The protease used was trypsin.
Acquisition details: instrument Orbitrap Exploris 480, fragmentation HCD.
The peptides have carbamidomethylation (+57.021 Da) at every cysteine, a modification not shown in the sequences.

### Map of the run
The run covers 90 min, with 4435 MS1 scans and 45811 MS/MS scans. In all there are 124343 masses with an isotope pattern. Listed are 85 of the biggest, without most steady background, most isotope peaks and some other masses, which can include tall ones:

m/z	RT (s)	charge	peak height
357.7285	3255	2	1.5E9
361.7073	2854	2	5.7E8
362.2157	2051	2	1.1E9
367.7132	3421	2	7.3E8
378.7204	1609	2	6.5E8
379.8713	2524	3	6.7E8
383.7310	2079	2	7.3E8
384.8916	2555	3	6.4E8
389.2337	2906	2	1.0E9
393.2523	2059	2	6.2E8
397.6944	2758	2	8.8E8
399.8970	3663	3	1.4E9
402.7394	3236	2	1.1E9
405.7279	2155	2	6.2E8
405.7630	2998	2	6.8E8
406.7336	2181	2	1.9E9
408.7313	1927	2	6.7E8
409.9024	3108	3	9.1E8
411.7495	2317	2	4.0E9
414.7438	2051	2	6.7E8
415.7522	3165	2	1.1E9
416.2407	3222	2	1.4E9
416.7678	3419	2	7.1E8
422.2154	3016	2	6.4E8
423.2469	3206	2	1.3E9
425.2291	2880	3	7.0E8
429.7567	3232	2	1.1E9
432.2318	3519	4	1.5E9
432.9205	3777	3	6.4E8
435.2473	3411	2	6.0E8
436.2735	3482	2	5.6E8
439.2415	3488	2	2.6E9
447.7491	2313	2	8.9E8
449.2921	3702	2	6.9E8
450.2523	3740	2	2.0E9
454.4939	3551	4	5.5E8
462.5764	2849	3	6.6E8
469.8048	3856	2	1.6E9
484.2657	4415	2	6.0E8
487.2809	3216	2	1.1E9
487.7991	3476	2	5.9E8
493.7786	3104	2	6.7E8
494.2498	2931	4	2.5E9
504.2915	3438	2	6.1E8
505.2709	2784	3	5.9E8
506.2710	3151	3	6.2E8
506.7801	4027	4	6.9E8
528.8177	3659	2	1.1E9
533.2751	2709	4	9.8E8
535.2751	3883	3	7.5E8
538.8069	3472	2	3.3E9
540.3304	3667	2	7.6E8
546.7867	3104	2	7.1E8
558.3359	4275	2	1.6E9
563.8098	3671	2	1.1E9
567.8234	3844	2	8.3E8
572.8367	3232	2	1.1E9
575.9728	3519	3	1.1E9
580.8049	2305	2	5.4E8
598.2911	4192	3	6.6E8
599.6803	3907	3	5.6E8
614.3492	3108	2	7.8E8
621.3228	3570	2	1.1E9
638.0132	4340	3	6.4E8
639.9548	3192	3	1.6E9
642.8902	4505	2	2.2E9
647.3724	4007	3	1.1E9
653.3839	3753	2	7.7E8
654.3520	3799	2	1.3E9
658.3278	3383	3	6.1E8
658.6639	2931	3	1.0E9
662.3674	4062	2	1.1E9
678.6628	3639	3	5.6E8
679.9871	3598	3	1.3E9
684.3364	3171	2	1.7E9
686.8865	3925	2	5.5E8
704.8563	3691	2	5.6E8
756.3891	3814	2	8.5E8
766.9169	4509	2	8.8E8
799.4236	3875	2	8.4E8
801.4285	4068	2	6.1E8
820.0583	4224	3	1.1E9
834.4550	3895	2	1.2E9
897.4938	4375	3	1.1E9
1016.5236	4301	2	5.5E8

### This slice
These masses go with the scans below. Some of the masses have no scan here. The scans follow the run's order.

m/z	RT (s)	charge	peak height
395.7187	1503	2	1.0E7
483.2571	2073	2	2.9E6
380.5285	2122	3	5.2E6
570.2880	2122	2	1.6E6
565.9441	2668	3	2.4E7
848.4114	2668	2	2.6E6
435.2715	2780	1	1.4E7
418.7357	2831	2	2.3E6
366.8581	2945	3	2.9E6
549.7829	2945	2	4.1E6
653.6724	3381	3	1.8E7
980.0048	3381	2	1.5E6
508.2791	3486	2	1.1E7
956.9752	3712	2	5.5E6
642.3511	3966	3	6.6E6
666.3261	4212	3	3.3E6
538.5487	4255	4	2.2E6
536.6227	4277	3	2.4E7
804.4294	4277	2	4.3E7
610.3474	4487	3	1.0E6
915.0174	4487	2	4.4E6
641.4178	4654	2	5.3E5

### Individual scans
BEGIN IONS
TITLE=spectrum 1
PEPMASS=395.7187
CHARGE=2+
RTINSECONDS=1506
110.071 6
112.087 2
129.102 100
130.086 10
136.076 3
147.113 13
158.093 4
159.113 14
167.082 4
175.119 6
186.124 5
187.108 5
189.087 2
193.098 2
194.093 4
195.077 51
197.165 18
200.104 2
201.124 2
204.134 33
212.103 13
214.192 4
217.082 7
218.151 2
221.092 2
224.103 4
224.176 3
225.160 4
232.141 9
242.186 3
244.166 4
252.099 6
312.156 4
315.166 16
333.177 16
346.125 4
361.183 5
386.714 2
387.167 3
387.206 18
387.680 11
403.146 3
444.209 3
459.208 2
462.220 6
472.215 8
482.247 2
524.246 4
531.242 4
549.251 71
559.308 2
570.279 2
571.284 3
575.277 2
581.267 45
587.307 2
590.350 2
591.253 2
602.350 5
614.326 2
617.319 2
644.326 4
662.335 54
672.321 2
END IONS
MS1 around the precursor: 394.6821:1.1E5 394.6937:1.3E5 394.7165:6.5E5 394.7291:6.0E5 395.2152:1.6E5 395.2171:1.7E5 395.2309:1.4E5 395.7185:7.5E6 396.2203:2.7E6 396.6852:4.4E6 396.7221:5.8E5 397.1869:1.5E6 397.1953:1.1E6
Assignments: 147.113 = y1 | 204.134 = y2 | 333.177 = y3 | 462.220 = y4 | 549.251 = y5 | 662.335 = y6 | 242.186 = b2 | 587.307 = b5 | 644.326 = b6 | 129.102 = y1-H2O | 130.086 = y1-NH3 | 186.124 = y2-H2O | 187.108 = y2-NH3 | 315.166 = y3-H2O | 444.209 = y4-H2O | 531.242 = y5-H2O | 224.176 = b2-H2O | 225.160 = b2-NH3 | 570.279 = b5-NH3 | 214.192 = a2 | 559.308 = a5 | 386.714 = parent-H2O++ | 387.206 = parent-NH3++ | 189.087 = SE-CO internal | 201.124 = IS internal | 217.082 = SE internal | 346.125 = SEE internal | 403.146 = SEEG internal | 459.208 = ISEE internal
Best match: KISEEGK
P(correct): 0.99
Alternative assignments: none close

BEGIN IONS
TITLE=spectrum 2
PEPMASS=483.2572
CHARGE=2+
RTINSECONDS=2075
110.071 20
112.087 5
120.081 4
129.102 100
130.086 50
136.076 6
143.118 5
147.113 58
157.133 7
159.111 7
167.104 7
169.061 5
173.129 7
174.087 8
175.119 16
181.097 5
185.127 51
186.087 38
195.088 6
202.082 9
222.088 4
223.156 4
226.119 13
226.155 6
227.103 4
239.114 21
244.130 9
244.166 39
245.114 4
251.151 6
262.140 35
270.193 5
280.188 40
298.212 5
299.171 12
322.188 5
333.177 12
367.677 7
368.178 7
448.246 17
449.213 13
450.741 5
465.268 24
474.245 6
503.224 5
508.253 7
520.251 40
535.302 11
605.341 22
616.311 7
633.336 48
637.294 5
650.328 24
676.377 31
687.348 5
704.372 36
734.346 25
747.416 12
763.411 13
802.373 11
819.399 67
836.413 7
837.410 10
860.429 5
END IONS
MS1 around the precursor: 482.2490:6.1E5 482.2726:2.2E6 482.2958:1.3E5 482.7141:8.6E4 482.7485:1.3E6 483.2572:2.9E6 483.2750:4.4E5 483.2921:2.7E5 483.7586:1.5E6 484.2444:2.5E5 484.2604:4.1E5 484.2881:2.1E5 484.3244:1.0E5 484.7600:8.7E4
Assignments: 147.113 = y1 | 262.140 = y2 | 333.177 = y3 | 449.213 = b3 | 520.251 = b4 | 633.336 = b5 | 704.372 = b6 | 819.399 = b7 | 129.102 = y1-H2O | 130.086 = y1-NH3 | 244.130 = y2-H2O | 245.114 = y2-NH3 | 503.224 = b4-NH3 | 616.311 = b5-NH3 | 687.348 = b6-NH3 | 802.373 = b7-NH3 | 605.341 = a5 | 676.377 = a6 | 112.087 = Imm-R-NH3 | 136.076 = Imm-Y
Best match: RYEALADK
P(correct): 0.99
Alternative assignments: none close

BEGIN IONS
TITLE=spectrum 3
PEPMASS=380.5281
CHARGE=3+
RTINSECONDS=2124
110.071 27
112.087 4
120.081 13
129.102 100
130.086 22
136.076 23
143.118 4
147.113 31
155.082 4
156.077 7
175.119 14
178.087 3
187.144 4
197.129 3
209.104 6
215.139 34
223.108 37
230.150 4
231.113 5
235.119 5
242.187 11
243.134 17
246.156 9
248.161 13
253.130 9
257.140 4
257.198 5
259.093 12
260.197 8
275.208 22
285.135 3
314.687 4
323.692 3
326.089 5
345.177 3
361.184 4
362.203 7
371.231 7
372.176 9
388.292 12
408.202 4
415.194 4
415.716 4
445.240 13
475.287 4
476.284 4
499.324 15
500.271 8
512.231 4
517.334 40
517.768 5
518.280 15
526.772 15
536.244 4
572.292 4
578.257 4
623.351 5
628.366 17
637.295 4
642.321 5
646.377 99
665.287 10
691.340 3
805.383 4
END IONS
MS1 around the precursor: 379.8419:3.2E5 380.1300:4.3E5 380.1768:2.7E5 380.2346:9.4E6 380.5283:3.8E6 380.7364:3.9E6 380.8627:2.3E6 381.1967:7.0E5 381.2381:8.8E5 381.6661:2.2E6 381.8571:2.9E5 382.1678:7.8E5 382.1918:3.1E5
Assignments: 147.113 = y1 | 248.161 = y2 | 362.203 = y3 | 475.287 = y4 | 445.240 = y7++ | 526.772 = y8++ | 536.244 = b4 | 665.287 = b5 | 129.102 = y1-H2O | 130.086 = y1-NH3 | 230.150 = y2-H2O | 345.177 = y3-NH3 | 517.768 = y8-H2O++ | 223.108 = a2 | 637.295 = a5 | 372.176 = EEL internal | 415.194 = REE internal | 578.257 = YREE internal | 112.087 = Imm-R-NH3 | 136.076 = Imm-Y
Best match: SYREELNTK
P(correct): 0.99
Alternative assignments: none close

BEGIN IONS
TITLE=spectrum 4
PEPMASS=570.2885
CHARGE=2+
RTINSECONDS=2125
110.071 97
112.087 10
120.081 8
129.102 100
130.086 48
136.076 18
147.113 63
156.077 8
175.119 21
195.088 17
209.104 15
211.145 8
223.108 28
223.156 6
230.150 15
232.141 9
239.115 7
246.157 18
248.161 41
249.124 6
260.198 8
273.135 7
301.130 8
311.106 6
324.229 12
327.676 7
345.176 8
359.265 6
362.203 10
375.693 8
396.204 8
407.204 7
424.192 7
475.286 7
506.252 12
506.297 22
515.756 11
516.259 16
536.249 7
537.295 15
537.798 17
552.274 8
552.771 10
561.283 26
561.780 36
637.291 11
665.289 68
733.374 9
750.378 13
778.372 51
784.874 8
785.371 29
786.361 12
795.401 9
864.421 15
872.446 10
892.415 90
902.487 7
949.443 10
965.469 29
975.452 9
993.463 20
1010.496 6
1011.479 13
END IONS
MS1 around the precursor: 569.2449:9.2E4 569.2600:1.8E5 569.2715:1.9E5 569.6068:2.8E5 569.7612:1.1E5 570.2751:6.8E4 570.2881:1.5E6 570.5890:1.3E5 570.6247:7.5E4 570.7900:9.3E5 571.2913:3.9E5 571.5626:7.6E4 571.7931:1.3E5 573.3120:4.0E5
Same neutral mass as scan 3, in a different charge state and at about the same time. The peaks in common include that scan's b4, b5, y1, y2, y3 and y4.
Assignments: 147.113 = y1 | 248.161 = y2 | 362.203 = y3 | 475.286 = y4 | 733.374 = y6 | 407.204 = b3 | 536.249 = b4 | 665.289 = b5 | 778.372 = b6 | 892.415 = b7 | 993.463 = b8 | 129.102 = y1-H2O | 130.086 = y1-NH3 | 230.150 = y2-H2O | 345.176 = y3-NH3 | 872.446 = y7-NH3 | 975.452 = b8-H2O | 223.108 = a2 | 637.291 = a5 | 750.378 = a6 | 864.421 = a7 | 965.469 = a8 | 561.283 = parent-H2O++ | 561.780 = parent-NH3++ | 112.087 = Imm-R-NH3 | 136.076 = Imm-Y
Best match: SYREELNTK
P(correct): 0.99
Alternative assignments: none close

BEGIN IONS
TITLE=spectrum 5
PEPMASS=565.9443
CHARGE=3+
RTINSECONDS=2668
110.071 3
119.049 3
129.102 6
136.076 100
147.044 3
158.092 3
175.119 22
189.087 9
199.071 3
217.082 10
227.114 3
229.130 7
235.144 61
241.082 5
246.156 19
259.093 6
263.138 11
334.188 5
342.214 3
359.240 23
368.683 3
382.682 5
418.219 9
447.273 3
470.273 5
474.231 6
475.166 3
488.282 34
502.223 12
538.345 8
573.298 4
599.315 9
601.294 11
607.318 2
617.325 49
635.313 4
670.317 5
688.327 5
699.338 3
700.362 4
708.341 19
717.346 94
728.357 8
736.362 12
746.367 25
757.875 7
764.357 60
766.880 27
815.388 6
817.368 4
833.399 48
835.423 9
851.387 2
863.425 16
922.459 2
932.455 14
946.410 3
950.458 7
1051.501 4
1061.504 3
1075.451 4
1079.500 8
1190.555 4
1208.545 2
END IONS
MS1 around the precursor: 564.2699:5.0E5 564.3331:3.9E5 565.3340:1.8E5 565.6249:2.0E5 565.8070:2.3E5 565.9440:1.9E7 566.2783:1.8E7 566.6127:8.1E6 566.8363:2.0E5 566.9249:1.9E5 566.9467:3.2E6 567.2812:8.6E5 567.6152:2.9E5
Assignments: -
Best match: no confident match

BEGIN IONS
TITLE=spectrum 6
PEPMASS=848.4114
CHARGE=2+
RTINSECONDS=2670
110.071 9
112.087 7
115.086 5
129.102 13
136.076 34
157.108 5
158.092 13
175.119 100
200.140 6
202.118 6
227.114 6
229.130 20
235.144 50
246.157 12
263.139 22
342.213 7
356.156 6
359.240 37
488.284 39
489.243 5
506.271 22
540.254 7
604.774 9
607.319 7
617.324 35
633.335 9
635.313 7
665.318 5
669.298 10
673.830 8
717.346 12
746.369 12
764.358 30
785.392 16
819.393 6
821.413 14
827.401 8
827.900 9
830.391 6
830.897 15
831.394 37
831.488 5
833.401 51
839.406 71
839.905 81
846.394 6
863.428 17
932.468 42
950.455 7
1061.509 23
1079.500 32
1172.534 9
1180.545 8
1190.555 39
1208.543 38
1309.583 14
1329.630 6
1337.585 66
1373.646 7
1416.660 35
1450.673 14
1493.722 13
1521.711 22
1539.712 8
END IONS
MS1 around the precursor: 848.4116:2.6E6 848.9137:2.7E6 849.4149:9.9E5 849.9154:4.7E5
Assignments: -
Best match: no peptide assigned

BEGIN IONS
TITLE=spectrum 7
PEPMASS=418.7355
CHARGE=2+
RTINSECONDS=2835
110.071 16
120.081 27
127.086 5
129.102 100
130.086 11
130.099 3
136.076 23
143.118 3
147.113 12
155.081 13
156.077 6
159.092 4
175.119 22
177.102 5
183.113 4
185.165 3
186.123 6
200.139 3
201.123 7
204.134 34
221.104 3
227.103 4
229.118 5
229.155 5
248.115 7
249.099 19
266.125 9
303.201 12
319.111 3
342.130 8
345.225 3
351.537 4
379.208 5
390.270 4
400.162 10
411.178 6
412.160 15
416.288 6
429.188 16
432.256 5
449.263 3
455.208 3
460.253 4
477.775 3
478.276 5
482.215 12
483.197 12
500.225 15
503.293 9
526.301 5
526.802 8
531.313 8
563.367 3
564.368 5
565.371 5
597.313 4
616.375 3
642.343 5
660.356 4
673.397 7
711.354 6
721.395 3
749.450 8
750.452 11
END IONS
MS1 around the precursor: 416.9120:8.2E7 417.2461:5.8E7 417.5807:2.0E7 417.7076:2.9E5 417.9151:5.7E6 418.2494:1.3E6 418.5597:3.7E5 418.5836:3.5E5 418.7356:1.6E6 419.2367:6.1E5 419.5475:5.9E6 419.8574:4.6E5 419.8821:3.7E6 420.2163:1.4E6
Assignments: 175.119 = y1 | 432.256 = y4 | 503.293 = y5 | 616.375 = y6 | 673.397 = y7 | 136.076 = Imm-Y
Best match: YGLAVTGR
P(correct): 0.90
Alternative assignments: none close

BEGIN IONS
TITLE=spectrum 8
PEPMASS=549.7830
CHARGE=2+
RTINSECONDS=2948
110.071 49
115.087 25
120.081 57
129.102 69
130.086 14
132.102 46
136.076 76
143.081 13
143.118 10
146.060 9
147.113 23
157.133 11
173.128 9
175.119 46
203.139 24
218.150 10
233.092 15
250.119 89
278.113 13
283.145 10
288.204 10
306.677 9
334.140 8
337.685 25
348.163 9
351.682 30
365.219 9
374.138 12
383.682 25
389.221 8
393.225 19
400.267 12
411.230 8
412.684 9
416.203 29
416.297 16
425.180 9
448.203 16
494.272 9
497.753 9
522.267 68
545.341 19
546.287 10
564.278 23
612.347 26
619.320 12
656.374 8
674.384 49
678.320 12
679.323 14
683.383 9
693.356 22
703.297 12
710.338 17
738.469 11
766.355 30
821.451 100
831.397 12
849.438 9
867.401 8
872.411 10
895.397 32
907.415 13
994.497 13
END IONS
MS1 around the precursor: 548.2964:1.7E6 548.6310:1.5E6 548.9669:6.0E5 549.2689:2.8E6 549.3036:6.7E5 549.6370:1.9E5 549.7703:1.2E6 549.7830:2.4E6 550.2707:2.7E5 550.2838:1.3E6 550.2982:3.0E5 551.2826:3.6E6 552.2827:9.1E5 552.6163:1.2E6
Assignments: 147.113 = y1 | 416.297 = y3 | 545.341 = y4 | 674.384 = y5 | 821.451 = y6 | 411.230 = y6++ | 278.113 = b2 | 425.180 = b3 | 129.102 = y1-H2O | 130.086 = y1-NH3 | 656.374 = y5-H2O | 250.119 = a2 | 120.081 = Imm-F | 136.076 = Imm-Y
Best match: NYFEELRK
P(correct): 0.99
Alternative assignments: none close

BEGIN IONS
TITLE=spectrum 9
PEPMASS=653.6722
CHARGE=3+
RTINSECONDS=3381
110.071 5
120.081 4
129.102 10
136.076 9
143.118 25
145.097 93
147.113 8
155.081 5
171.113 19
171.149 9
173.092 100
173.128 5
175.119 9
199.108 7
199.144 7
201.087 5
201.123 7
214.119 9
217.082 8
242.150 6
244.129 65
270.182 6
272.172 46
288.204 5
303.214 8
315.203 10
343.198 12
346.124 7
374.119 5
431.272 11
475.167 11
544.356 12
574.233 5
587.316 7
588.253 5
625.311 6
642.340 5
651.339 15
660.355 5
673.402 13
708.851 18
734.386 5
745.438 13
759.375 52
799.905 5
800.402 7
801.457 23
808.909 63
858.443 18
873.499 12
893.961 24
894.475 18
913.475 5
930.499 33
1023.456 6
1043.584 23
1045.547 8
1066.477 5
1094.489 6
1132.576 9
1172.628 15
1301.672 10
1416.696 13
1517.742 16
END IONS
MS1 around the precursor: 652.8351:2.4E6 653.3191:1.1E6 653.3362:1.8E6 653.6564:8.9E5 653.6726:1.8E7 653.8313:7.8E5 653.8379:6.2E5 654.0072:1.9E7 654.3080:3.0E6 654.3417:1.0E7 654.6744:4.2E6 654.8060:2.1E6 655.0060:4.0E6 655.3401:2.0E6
Assignments: 147.113 = y1 | 303.214 = y2 | 431.272 = y3 | 544.356 = y4 | 673.402 = y5 | 801.457 = y6 | 930.499 = y7 | 1043.584 = y8 | 1172.628 = y9 | 1301.672 = y10 | 651.339 = y10++ | 1416.696 = y11 | 708.851 = y11++ | 1517.742 = y12 | 759.375 = y12++ | 808.909 = y13++ | 858.443 = y14++ | 893.961 = y15++ | 173.092 = b2 | 244.129 = b3 | 343.198 = b4 | 129.102 = y1-H2O | 913.475 = y7-NH3 | 799.905 = y13-H2O++ | 800.402 = y13-NH3++ | 155.081 = b2-H2O | 145.097 = a2 | 315.203 = a4 | 143.118 = AV-CO internal | 171.113 = AV internal | 171.149 = VV-CO internal | 173.128 = VT-CO internal | 199.144 = VV internal | 201.123 = VT internal | 217.082 = TD internal | 242.150 = LQ internal | 270.182 = AVV internal | 346.124 = TDE internal | 374.119 = DEE internal | 475.167 = TDEE internal
Best match: TAAVVTDEELEQELQRK
P(correct): 0.99
Alternative assignments: none close

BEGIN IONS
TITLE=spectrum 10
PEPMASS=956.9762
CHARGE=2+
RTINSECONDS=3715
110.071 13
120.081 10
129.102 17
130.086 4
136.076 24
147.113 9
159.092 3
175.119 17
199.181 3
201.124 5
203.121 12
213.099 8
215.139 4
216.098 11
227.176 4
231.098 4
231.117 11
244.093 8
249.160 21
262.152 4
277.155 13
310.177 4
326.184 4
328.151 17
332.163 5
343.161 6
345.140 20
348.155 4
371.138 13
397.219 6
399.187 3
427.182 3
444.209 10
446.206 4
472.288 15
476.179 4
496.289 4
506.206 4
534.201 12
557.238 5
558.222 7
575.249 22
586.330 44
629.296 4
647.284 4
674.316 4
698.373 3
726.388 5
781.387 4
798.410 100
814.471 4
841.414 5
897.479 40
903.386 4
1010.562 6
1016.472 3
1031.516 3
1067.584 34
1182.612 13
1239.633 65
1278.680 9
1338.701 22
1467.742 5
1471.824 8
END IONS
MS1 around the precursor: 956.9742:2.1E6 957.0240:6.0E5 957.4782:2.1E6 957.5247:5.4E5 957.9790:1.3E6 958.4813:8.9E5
Assignments: 175.119 = y1 | 262.152 = y2 | 472.288 = y4 | 586.330 = y5 | 798.410 = y7 | 897.479 = y8 | 1010.562 = y9 | 1067.584 = y10 | 1182.612 = y11 | 1239.633 = y12 | 1338.701 = y13 | 1467.742 = y14 | 231.117 = b2 | 332.163 = b3 | 446.206 = b4 | 575.249 = b5 | 674.316 = b6 | 903.386 = b9 | 1016.472 = b10 | 781.387 = y7-NH3 | 557.238 = b5-H2O | 558.222 = b5-NH3 | 203.121 = a2 | 201.124 = VT internal | 216.098 = TN internal | 244.093 = NE internal | 343.161 = NEV internal | 345.140 = TNE internal | 444.209 = VTNE internal
Best match: MVTNEVGDGIVPDNPLSR
P(correct): 0.99
Alternative assignments: none close

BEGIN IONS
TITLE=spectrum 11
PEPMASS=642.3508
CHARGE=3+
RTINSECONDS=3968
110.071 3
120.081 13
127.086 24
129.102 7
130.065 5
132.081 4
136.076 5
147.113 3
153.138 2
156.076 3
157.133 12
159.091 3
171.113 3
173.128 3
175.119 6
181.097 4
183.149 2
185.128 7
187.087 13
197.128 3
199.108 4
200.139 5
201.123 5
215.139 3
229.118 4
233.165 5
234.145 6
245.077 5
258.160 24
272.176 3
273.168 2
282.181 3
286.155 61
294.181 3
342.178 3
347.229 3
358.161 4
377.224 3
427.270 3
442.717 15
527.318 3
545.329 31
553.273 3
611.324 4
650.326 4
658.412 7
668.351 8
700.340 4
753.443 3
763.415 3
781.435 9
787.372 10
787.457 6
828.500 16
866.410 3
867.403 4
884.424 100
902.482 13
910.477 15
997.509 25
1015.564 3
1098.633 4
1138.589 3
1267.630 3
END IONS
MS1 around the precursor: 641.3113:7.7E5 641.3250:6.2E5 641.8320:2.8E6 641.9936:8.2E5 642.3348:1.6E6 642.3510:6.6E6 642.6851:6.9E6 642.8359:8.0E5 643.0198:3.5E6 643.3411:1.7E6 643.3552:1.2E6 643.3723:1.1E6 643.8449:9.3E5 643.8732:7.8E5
Assignments: 147.113 = y1 | 234.145 = y2 | 347.229 = y3 | 545.329 = y5 | 273.168 = y5++ | 658.412 = y6 | 787.457 = y7 | 902.482 = y8 | 1015.564 = y9 | 611.324 = b6 | 668.351 = b7 | 781.435 = b8 | 910.477 = b9 | 1138.589 = b11 | 1267.630 = b12 | 129.102 = y1-H2O | 527.318 = y5-H2O | 233.165 = a2 | 753.443 = a8 | 358.161 = ELD internal | 110.071 = Imm-H | 120.081 = Imm-F
Best match: FIGHGVGLELDELPTISK
P(correct): 0.99
Alternative assignments: none close

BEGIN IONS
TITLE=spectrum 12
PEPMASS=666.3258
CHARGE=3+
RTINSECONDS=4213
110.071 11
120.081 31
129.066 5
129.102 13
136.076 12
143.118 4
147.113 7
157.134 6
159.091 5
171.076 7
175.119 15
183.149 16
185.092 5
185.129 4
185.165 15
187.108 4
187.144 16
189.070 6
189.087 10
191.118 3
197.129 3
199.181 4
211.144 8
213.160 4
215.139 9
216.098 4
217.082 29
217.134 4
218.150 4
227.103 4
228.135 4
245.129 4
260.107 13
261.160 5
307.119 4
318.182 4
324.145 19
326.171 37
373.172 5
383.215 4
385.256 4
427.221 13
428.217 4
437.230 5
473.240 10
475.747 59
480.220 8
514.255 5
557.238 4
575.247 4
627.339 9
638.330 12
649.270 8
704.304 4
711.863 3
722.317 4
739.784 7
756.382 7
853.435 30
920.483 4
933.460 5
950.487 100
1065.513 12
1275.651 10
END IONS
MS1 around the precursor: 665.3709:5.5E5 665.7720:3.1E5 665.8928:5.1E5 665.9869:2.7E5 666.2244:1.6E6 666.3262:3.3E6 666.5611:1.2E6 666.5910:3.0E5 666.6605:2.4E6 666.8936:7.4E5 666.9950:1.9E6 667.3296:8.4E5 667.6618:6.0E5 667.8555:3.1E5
Assignments: 175.119 = y1 | 383.215 = y3 | 514.255 = y4 | 627.339 = y5 | 756.382 = y6 | 853.435 = y7 | 427.221 = y7++ | 950.487 = y8 | 475.747 = y8++ | 1065.513 = y9 | 1275.651 = y11 | 638.330 = y11++ | 711.863 = y12++ | 217.082 = b2 | 373.172 = b4 | 575.247 = b6 | 722.317 = b7 | 933.460 = y8-NH3 | 557.238 = b6-H2O | 704.304 = b7-H2O | 189.087 = a2 | 183.149 = PL-CO internal | 189.070 = GM internal | 211.144 = PL internal | 217.134 = FP-CO internal | 227.103 = PE internal | 245.129 = FP internal | 260.107 = GMA internal | 326.171 = PLD internal | 473.240 = FPLD internal | 110.071 = Imm-H | 120.081 = Imm-F
Best match: TDVGMAFPLDPPELMAHR
P(correct): 0.99
Alternative assignments: none close

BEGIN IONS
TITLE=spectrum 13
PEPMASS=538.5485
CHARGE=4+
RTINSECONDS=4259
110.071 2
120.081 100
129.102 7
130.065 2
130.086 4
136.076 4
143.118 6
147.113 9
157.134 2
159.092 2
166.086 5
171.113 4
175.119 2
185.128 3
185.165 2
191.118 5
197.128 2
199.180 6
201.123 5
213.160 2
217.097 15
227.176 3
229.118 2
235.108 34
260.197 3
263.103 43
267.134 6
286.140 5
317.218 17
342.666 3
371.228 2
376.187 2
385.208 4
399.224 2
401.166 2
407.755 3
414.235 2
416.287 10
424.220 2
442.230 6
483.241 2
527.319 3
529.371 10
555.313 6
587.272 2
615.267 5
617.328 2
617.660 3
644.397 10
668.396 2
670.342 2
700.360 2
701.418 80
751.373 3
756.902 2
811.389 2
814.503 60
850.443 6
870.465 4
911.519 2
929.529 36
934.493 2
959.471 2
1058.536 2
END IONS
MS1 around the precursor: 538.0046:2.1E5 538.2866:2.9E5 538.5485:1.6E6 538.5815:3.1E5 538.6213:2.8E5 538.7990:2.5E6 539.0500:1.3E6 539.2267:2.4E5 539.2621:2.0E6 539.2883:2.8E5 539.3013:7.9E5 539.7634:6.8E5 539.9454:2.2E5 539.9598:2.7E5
Assignments: 175.119 = y1 | 700.360 = y10++ | 756.902 = y11++ | 870.465 = y13++ | 934.493 = y14++ | 171.113 = b2 | 143.118 = a2 | 136.076 = Imm-Y | 159.092 = Imm-W
Best match: LGIQNLIVRYYKEWEAR
P(correct): 0.90
Alternative assignments: none close

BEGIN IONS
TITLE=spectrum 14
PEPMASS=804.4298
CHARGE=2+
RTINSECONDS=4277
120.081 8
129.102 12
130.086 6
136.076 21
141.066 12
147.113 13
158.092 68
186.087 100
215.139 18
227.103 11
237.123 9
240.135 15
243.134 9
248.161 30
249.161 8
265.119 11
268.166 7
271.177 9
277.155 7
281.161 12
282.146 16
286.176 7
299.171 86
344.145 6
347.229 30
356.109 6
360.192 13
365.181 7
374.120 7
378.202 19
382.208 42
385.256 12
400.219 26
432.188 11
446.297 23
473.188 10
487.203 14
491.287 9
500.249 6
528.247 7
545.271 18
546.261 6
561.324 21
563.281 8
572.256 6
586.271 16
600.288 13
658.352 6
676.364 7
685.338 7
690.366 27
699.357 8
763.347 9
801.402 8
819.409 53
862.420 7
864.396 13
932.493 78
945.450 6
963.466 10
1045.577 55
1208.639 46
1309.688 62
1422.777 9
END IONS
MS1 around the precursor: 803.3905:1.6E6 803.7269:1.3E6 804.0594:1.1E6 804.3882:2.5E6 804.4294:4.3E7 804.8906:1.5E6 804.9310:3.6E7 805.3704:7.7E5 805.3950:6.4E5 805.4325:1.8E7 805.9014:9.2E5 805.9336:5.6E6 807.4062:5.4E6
Assignments: 147.113 = y1 | 248.161 = y2 | 347.229 = y3 | 446.297 = y4 | 561.324 = y5 | 690.366 = y6 | 819.409 = y7 | 932.493 = y8 | 1045.577 = y9 | 1208.639 = y10 | 1309.688 = y11 | 1422.777 = y12 | 186.087 = b2 | 299.171 = b3 | 400.219 = b4 | 563.281 = b5 | 676.364 = b6 | 129.102 = y1-H2O | 130.086 = y1-NH3 | 801.402 = y7-H2O | 281.161 = b3-H2O | 282.146 = b3-NH3 | 382.208 = b4-H2O | 545.271 = b5-H2O | 546.261 = b5-NH3 | 658.352 = b6-H2O | 158.092 = a2 | 271.177 = a3 | 215.139 = LT internal | 237.123 = TY-CO internal | 243.134 = LE internal | 249.161 = YL-CO internal | 265.119 = TY internal | 268.166 = ALT-H2O internal | 277.155 = YL internal | 286.176 = ALT internal | 344.145 = EDV internal | 356.109 = EED-H2O internal | 360.192 = LTY-H2O internal | 374.120 = EED internal | 378.202 = LTY internal | 473.188 = EEDV internal | 487.203 = LEED internal | 491.287 = LTYL internal | 136.076 = Imm-Y
Best match: NALTYLLEEDVVTK
P(correct): 0.99
Alternative assignments: none close

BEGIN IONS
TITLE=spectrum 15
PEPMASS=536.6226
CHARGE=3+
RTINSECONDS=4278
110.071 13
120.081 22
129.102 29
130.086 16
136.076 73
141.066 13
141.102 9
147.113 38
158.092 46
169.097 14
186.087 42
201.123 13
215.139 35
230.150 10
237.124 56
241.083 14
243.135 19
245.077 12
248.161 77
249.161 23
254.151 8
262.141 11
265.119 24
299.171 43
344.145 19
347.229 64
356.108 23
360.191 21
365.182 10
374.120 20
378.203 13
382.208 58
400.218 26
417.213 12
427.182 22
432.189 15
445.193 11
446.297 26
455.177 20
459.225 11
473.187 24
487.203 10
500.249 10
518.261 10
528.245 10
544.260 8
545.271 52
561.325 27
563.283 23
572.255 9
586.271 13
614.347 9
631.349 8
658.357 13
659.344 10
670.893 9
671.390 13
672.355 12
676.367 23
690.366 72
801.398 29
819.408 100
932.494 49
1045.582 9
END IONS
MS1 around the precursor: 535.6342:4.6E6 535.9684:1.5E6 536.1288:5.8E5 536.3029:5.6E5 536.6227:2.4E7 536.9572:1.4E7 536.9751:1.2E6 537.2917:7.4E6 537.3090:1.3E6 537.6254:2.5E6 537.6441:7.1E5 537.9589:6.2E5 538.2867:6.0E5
Same neutral mass as scan 14, at another charge and at about the same time. Recurring here: scan 14's y2, y3, y4, y5, y6, y7, y8 and y9.
Assignments: 147.113 = y1 | 248.161 = y2 | 347.229 = y3 | 446.297 = y4 | 561.325 = y5 | 690.366 = y6 | 819.408 = y7 | 932.494 = y8 | 1045.582 = y9 | 186.087 = b2 | 299.171 = b3 | 400.218 = b4 | 563.283 = b5 | 676.367 = b6 | 129.102 = y1-H2O | 130.086 = y1-NH3 | 230.150 = y2-H2O | 215.139 = y4-NH3++ | 672.355 = y6-H2O | 801.398 = y7-H2O | 382.208 = b4-H2O | 545.271 = b5-H2O | 658.357 = b6-H2O | 659.344 = b6-NH3 | 158.092 = a2 | 201.123 = VT internal | 237.124 = TY-CO internal | 243.135 = LE internal | 245.077 = ED internal | 265.119 = TY internal | 344.145 = EDV internal | 356.108 = EED-H2O internal | 360.191 = LTY-H2O internal | 374.120 = EED internal | 378.203 = LTY internal | 473.187 = EEDV internal | 487.203 = LEED internal | 136.076 = Imm-Y
Best match: NALTYLLEEDVVTK
P(correct): 0.99
Alternative assignments: none close

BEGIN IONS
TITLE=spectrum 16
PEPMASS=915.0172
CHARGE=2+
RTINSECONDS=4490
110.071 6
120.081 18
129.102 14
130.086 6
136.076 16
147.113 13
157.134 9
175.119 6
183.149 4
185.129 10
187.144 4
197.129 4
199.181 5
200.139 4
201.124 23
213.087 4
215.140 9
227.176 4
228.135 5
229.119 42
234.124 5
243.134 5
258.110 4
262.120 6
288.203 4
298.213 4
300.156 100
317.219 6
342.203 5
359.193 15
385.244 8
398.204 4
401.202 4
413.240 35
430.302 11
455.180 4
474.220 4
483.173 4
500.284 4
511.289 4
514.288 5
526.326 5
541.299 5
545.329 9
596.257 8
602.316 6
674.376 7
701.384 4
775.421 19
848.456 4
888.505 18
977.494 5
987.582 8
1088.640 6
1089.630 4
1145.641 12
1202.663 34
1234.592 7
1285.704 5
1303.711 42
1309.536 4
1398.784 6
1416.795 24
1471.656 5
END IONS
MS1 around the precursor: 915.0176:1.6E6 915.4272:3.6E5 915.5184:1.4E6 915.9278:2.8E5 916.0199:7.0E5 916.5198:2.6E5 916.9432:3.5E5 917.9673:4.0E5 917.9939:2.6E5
Assignments: 147.113 = y1 | 317.219 = y3 | 430.302 = y4 | 545.329 = y5 | 674.376 = y6 | 775.421 = y7 | 888.505 = y8 | 987.582 = y9 | 1145.641 = y11 | 1202.663 = y12 | 1303.711 = y13 | 1416.795 = y14 | 229.119 = b2 | 300.156 = b3 | 413.240 = b4 | 526.326 = b5 | 129.102 = y1-H2O | 130.086 = y1-NH3 | 1285.704 = y13-H2O | 1398.784 = y14-H2O | 201.124 = a2 | 385.244 = a4 | 157.134 = IA-CO internal | 185.129 = IA internal | 187.144 = LT-CO internal | 197.129 = LT-H2O internal | 199.181 = IL-CO internal | 215.140 = LT internal | 227.176 = IL internal | 298.213 = IAI internal
Best match: DIAILTGGTVITEDLGLK
P(correct): 0.99
Alternative assignments: none close

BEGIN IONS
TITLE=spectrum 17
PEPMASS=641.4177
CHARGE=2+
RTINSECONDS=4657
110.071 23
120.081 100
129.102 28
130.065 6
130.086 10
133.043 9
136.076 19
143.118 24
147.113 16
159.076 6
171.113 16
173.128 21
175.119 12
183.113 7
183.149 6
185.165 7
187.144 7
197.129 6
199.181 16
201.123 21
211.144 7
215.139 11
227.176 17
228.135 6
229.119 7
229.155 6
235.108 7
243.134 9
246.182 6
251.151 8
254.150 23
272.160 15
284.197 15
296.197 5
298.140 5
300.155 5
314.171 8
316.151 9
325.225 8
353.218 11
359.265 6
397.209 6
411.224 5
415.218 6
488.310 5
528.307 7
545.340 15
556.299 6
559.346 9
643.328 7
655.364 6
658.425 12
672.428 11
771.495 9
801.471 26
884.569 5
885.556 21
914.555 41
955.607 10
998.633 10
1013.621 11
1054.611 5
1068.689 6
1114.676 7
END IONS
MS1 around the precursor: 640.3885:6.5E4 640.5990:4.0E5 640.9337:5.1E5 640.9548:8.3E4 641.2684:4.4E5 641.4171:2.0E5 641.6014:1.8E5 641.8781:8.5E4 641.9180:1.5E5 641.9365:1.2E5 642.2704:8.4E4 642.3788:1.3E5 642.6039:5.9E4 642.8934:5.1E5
Assignments: 175.119 = y1 | 545.340 = y5 | 658.425 = y6 | 885.556 = y8 | 998.633 = y9 | 171.113 = b2 | 284.197 = b3 | 143.118 = a2
Best match: IGIINLLGLSLR
P(correct): 0.99
Alternative assignments: none close

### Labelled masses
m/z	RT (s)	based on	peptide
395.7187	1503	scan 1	KISEEGK
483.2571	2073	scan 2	RYEALADK
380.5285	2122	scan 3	SYREELNTK
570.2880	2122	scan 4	SYREELNTK
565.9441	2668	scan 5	unassigned
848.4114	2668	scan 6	unassigned
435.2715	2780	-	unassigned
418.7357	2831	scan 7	YGLAVTGR
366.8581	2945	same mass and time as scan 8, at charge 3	NYFEELRK
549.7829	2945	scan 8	NYFEELRK
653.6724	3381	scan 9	TAAVVTDEELEQELQRK
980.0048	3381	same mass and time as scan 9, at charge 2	TAAVVTDEELEQELQRK
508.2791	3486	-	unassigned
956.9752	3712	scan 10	MVTNEVGDGIVPDNPLSR
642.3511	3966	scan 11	FIGHGVGLELDELPTISK
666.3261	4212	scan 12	TDVGMAFPLDPPELMAHR
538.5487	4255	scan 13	LGIQNLIVRYYKEWEAR
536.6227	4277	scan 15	NALTYLLEEDVVTK
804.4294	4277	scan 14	NALTYLLEEDVVTK
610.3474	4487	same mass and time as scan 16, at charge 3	DIAILTGGTVITEDLGLK
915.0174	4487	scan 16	DIAILTGGTVITEDLGLK
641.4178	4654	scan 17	IGIINLLGLSLR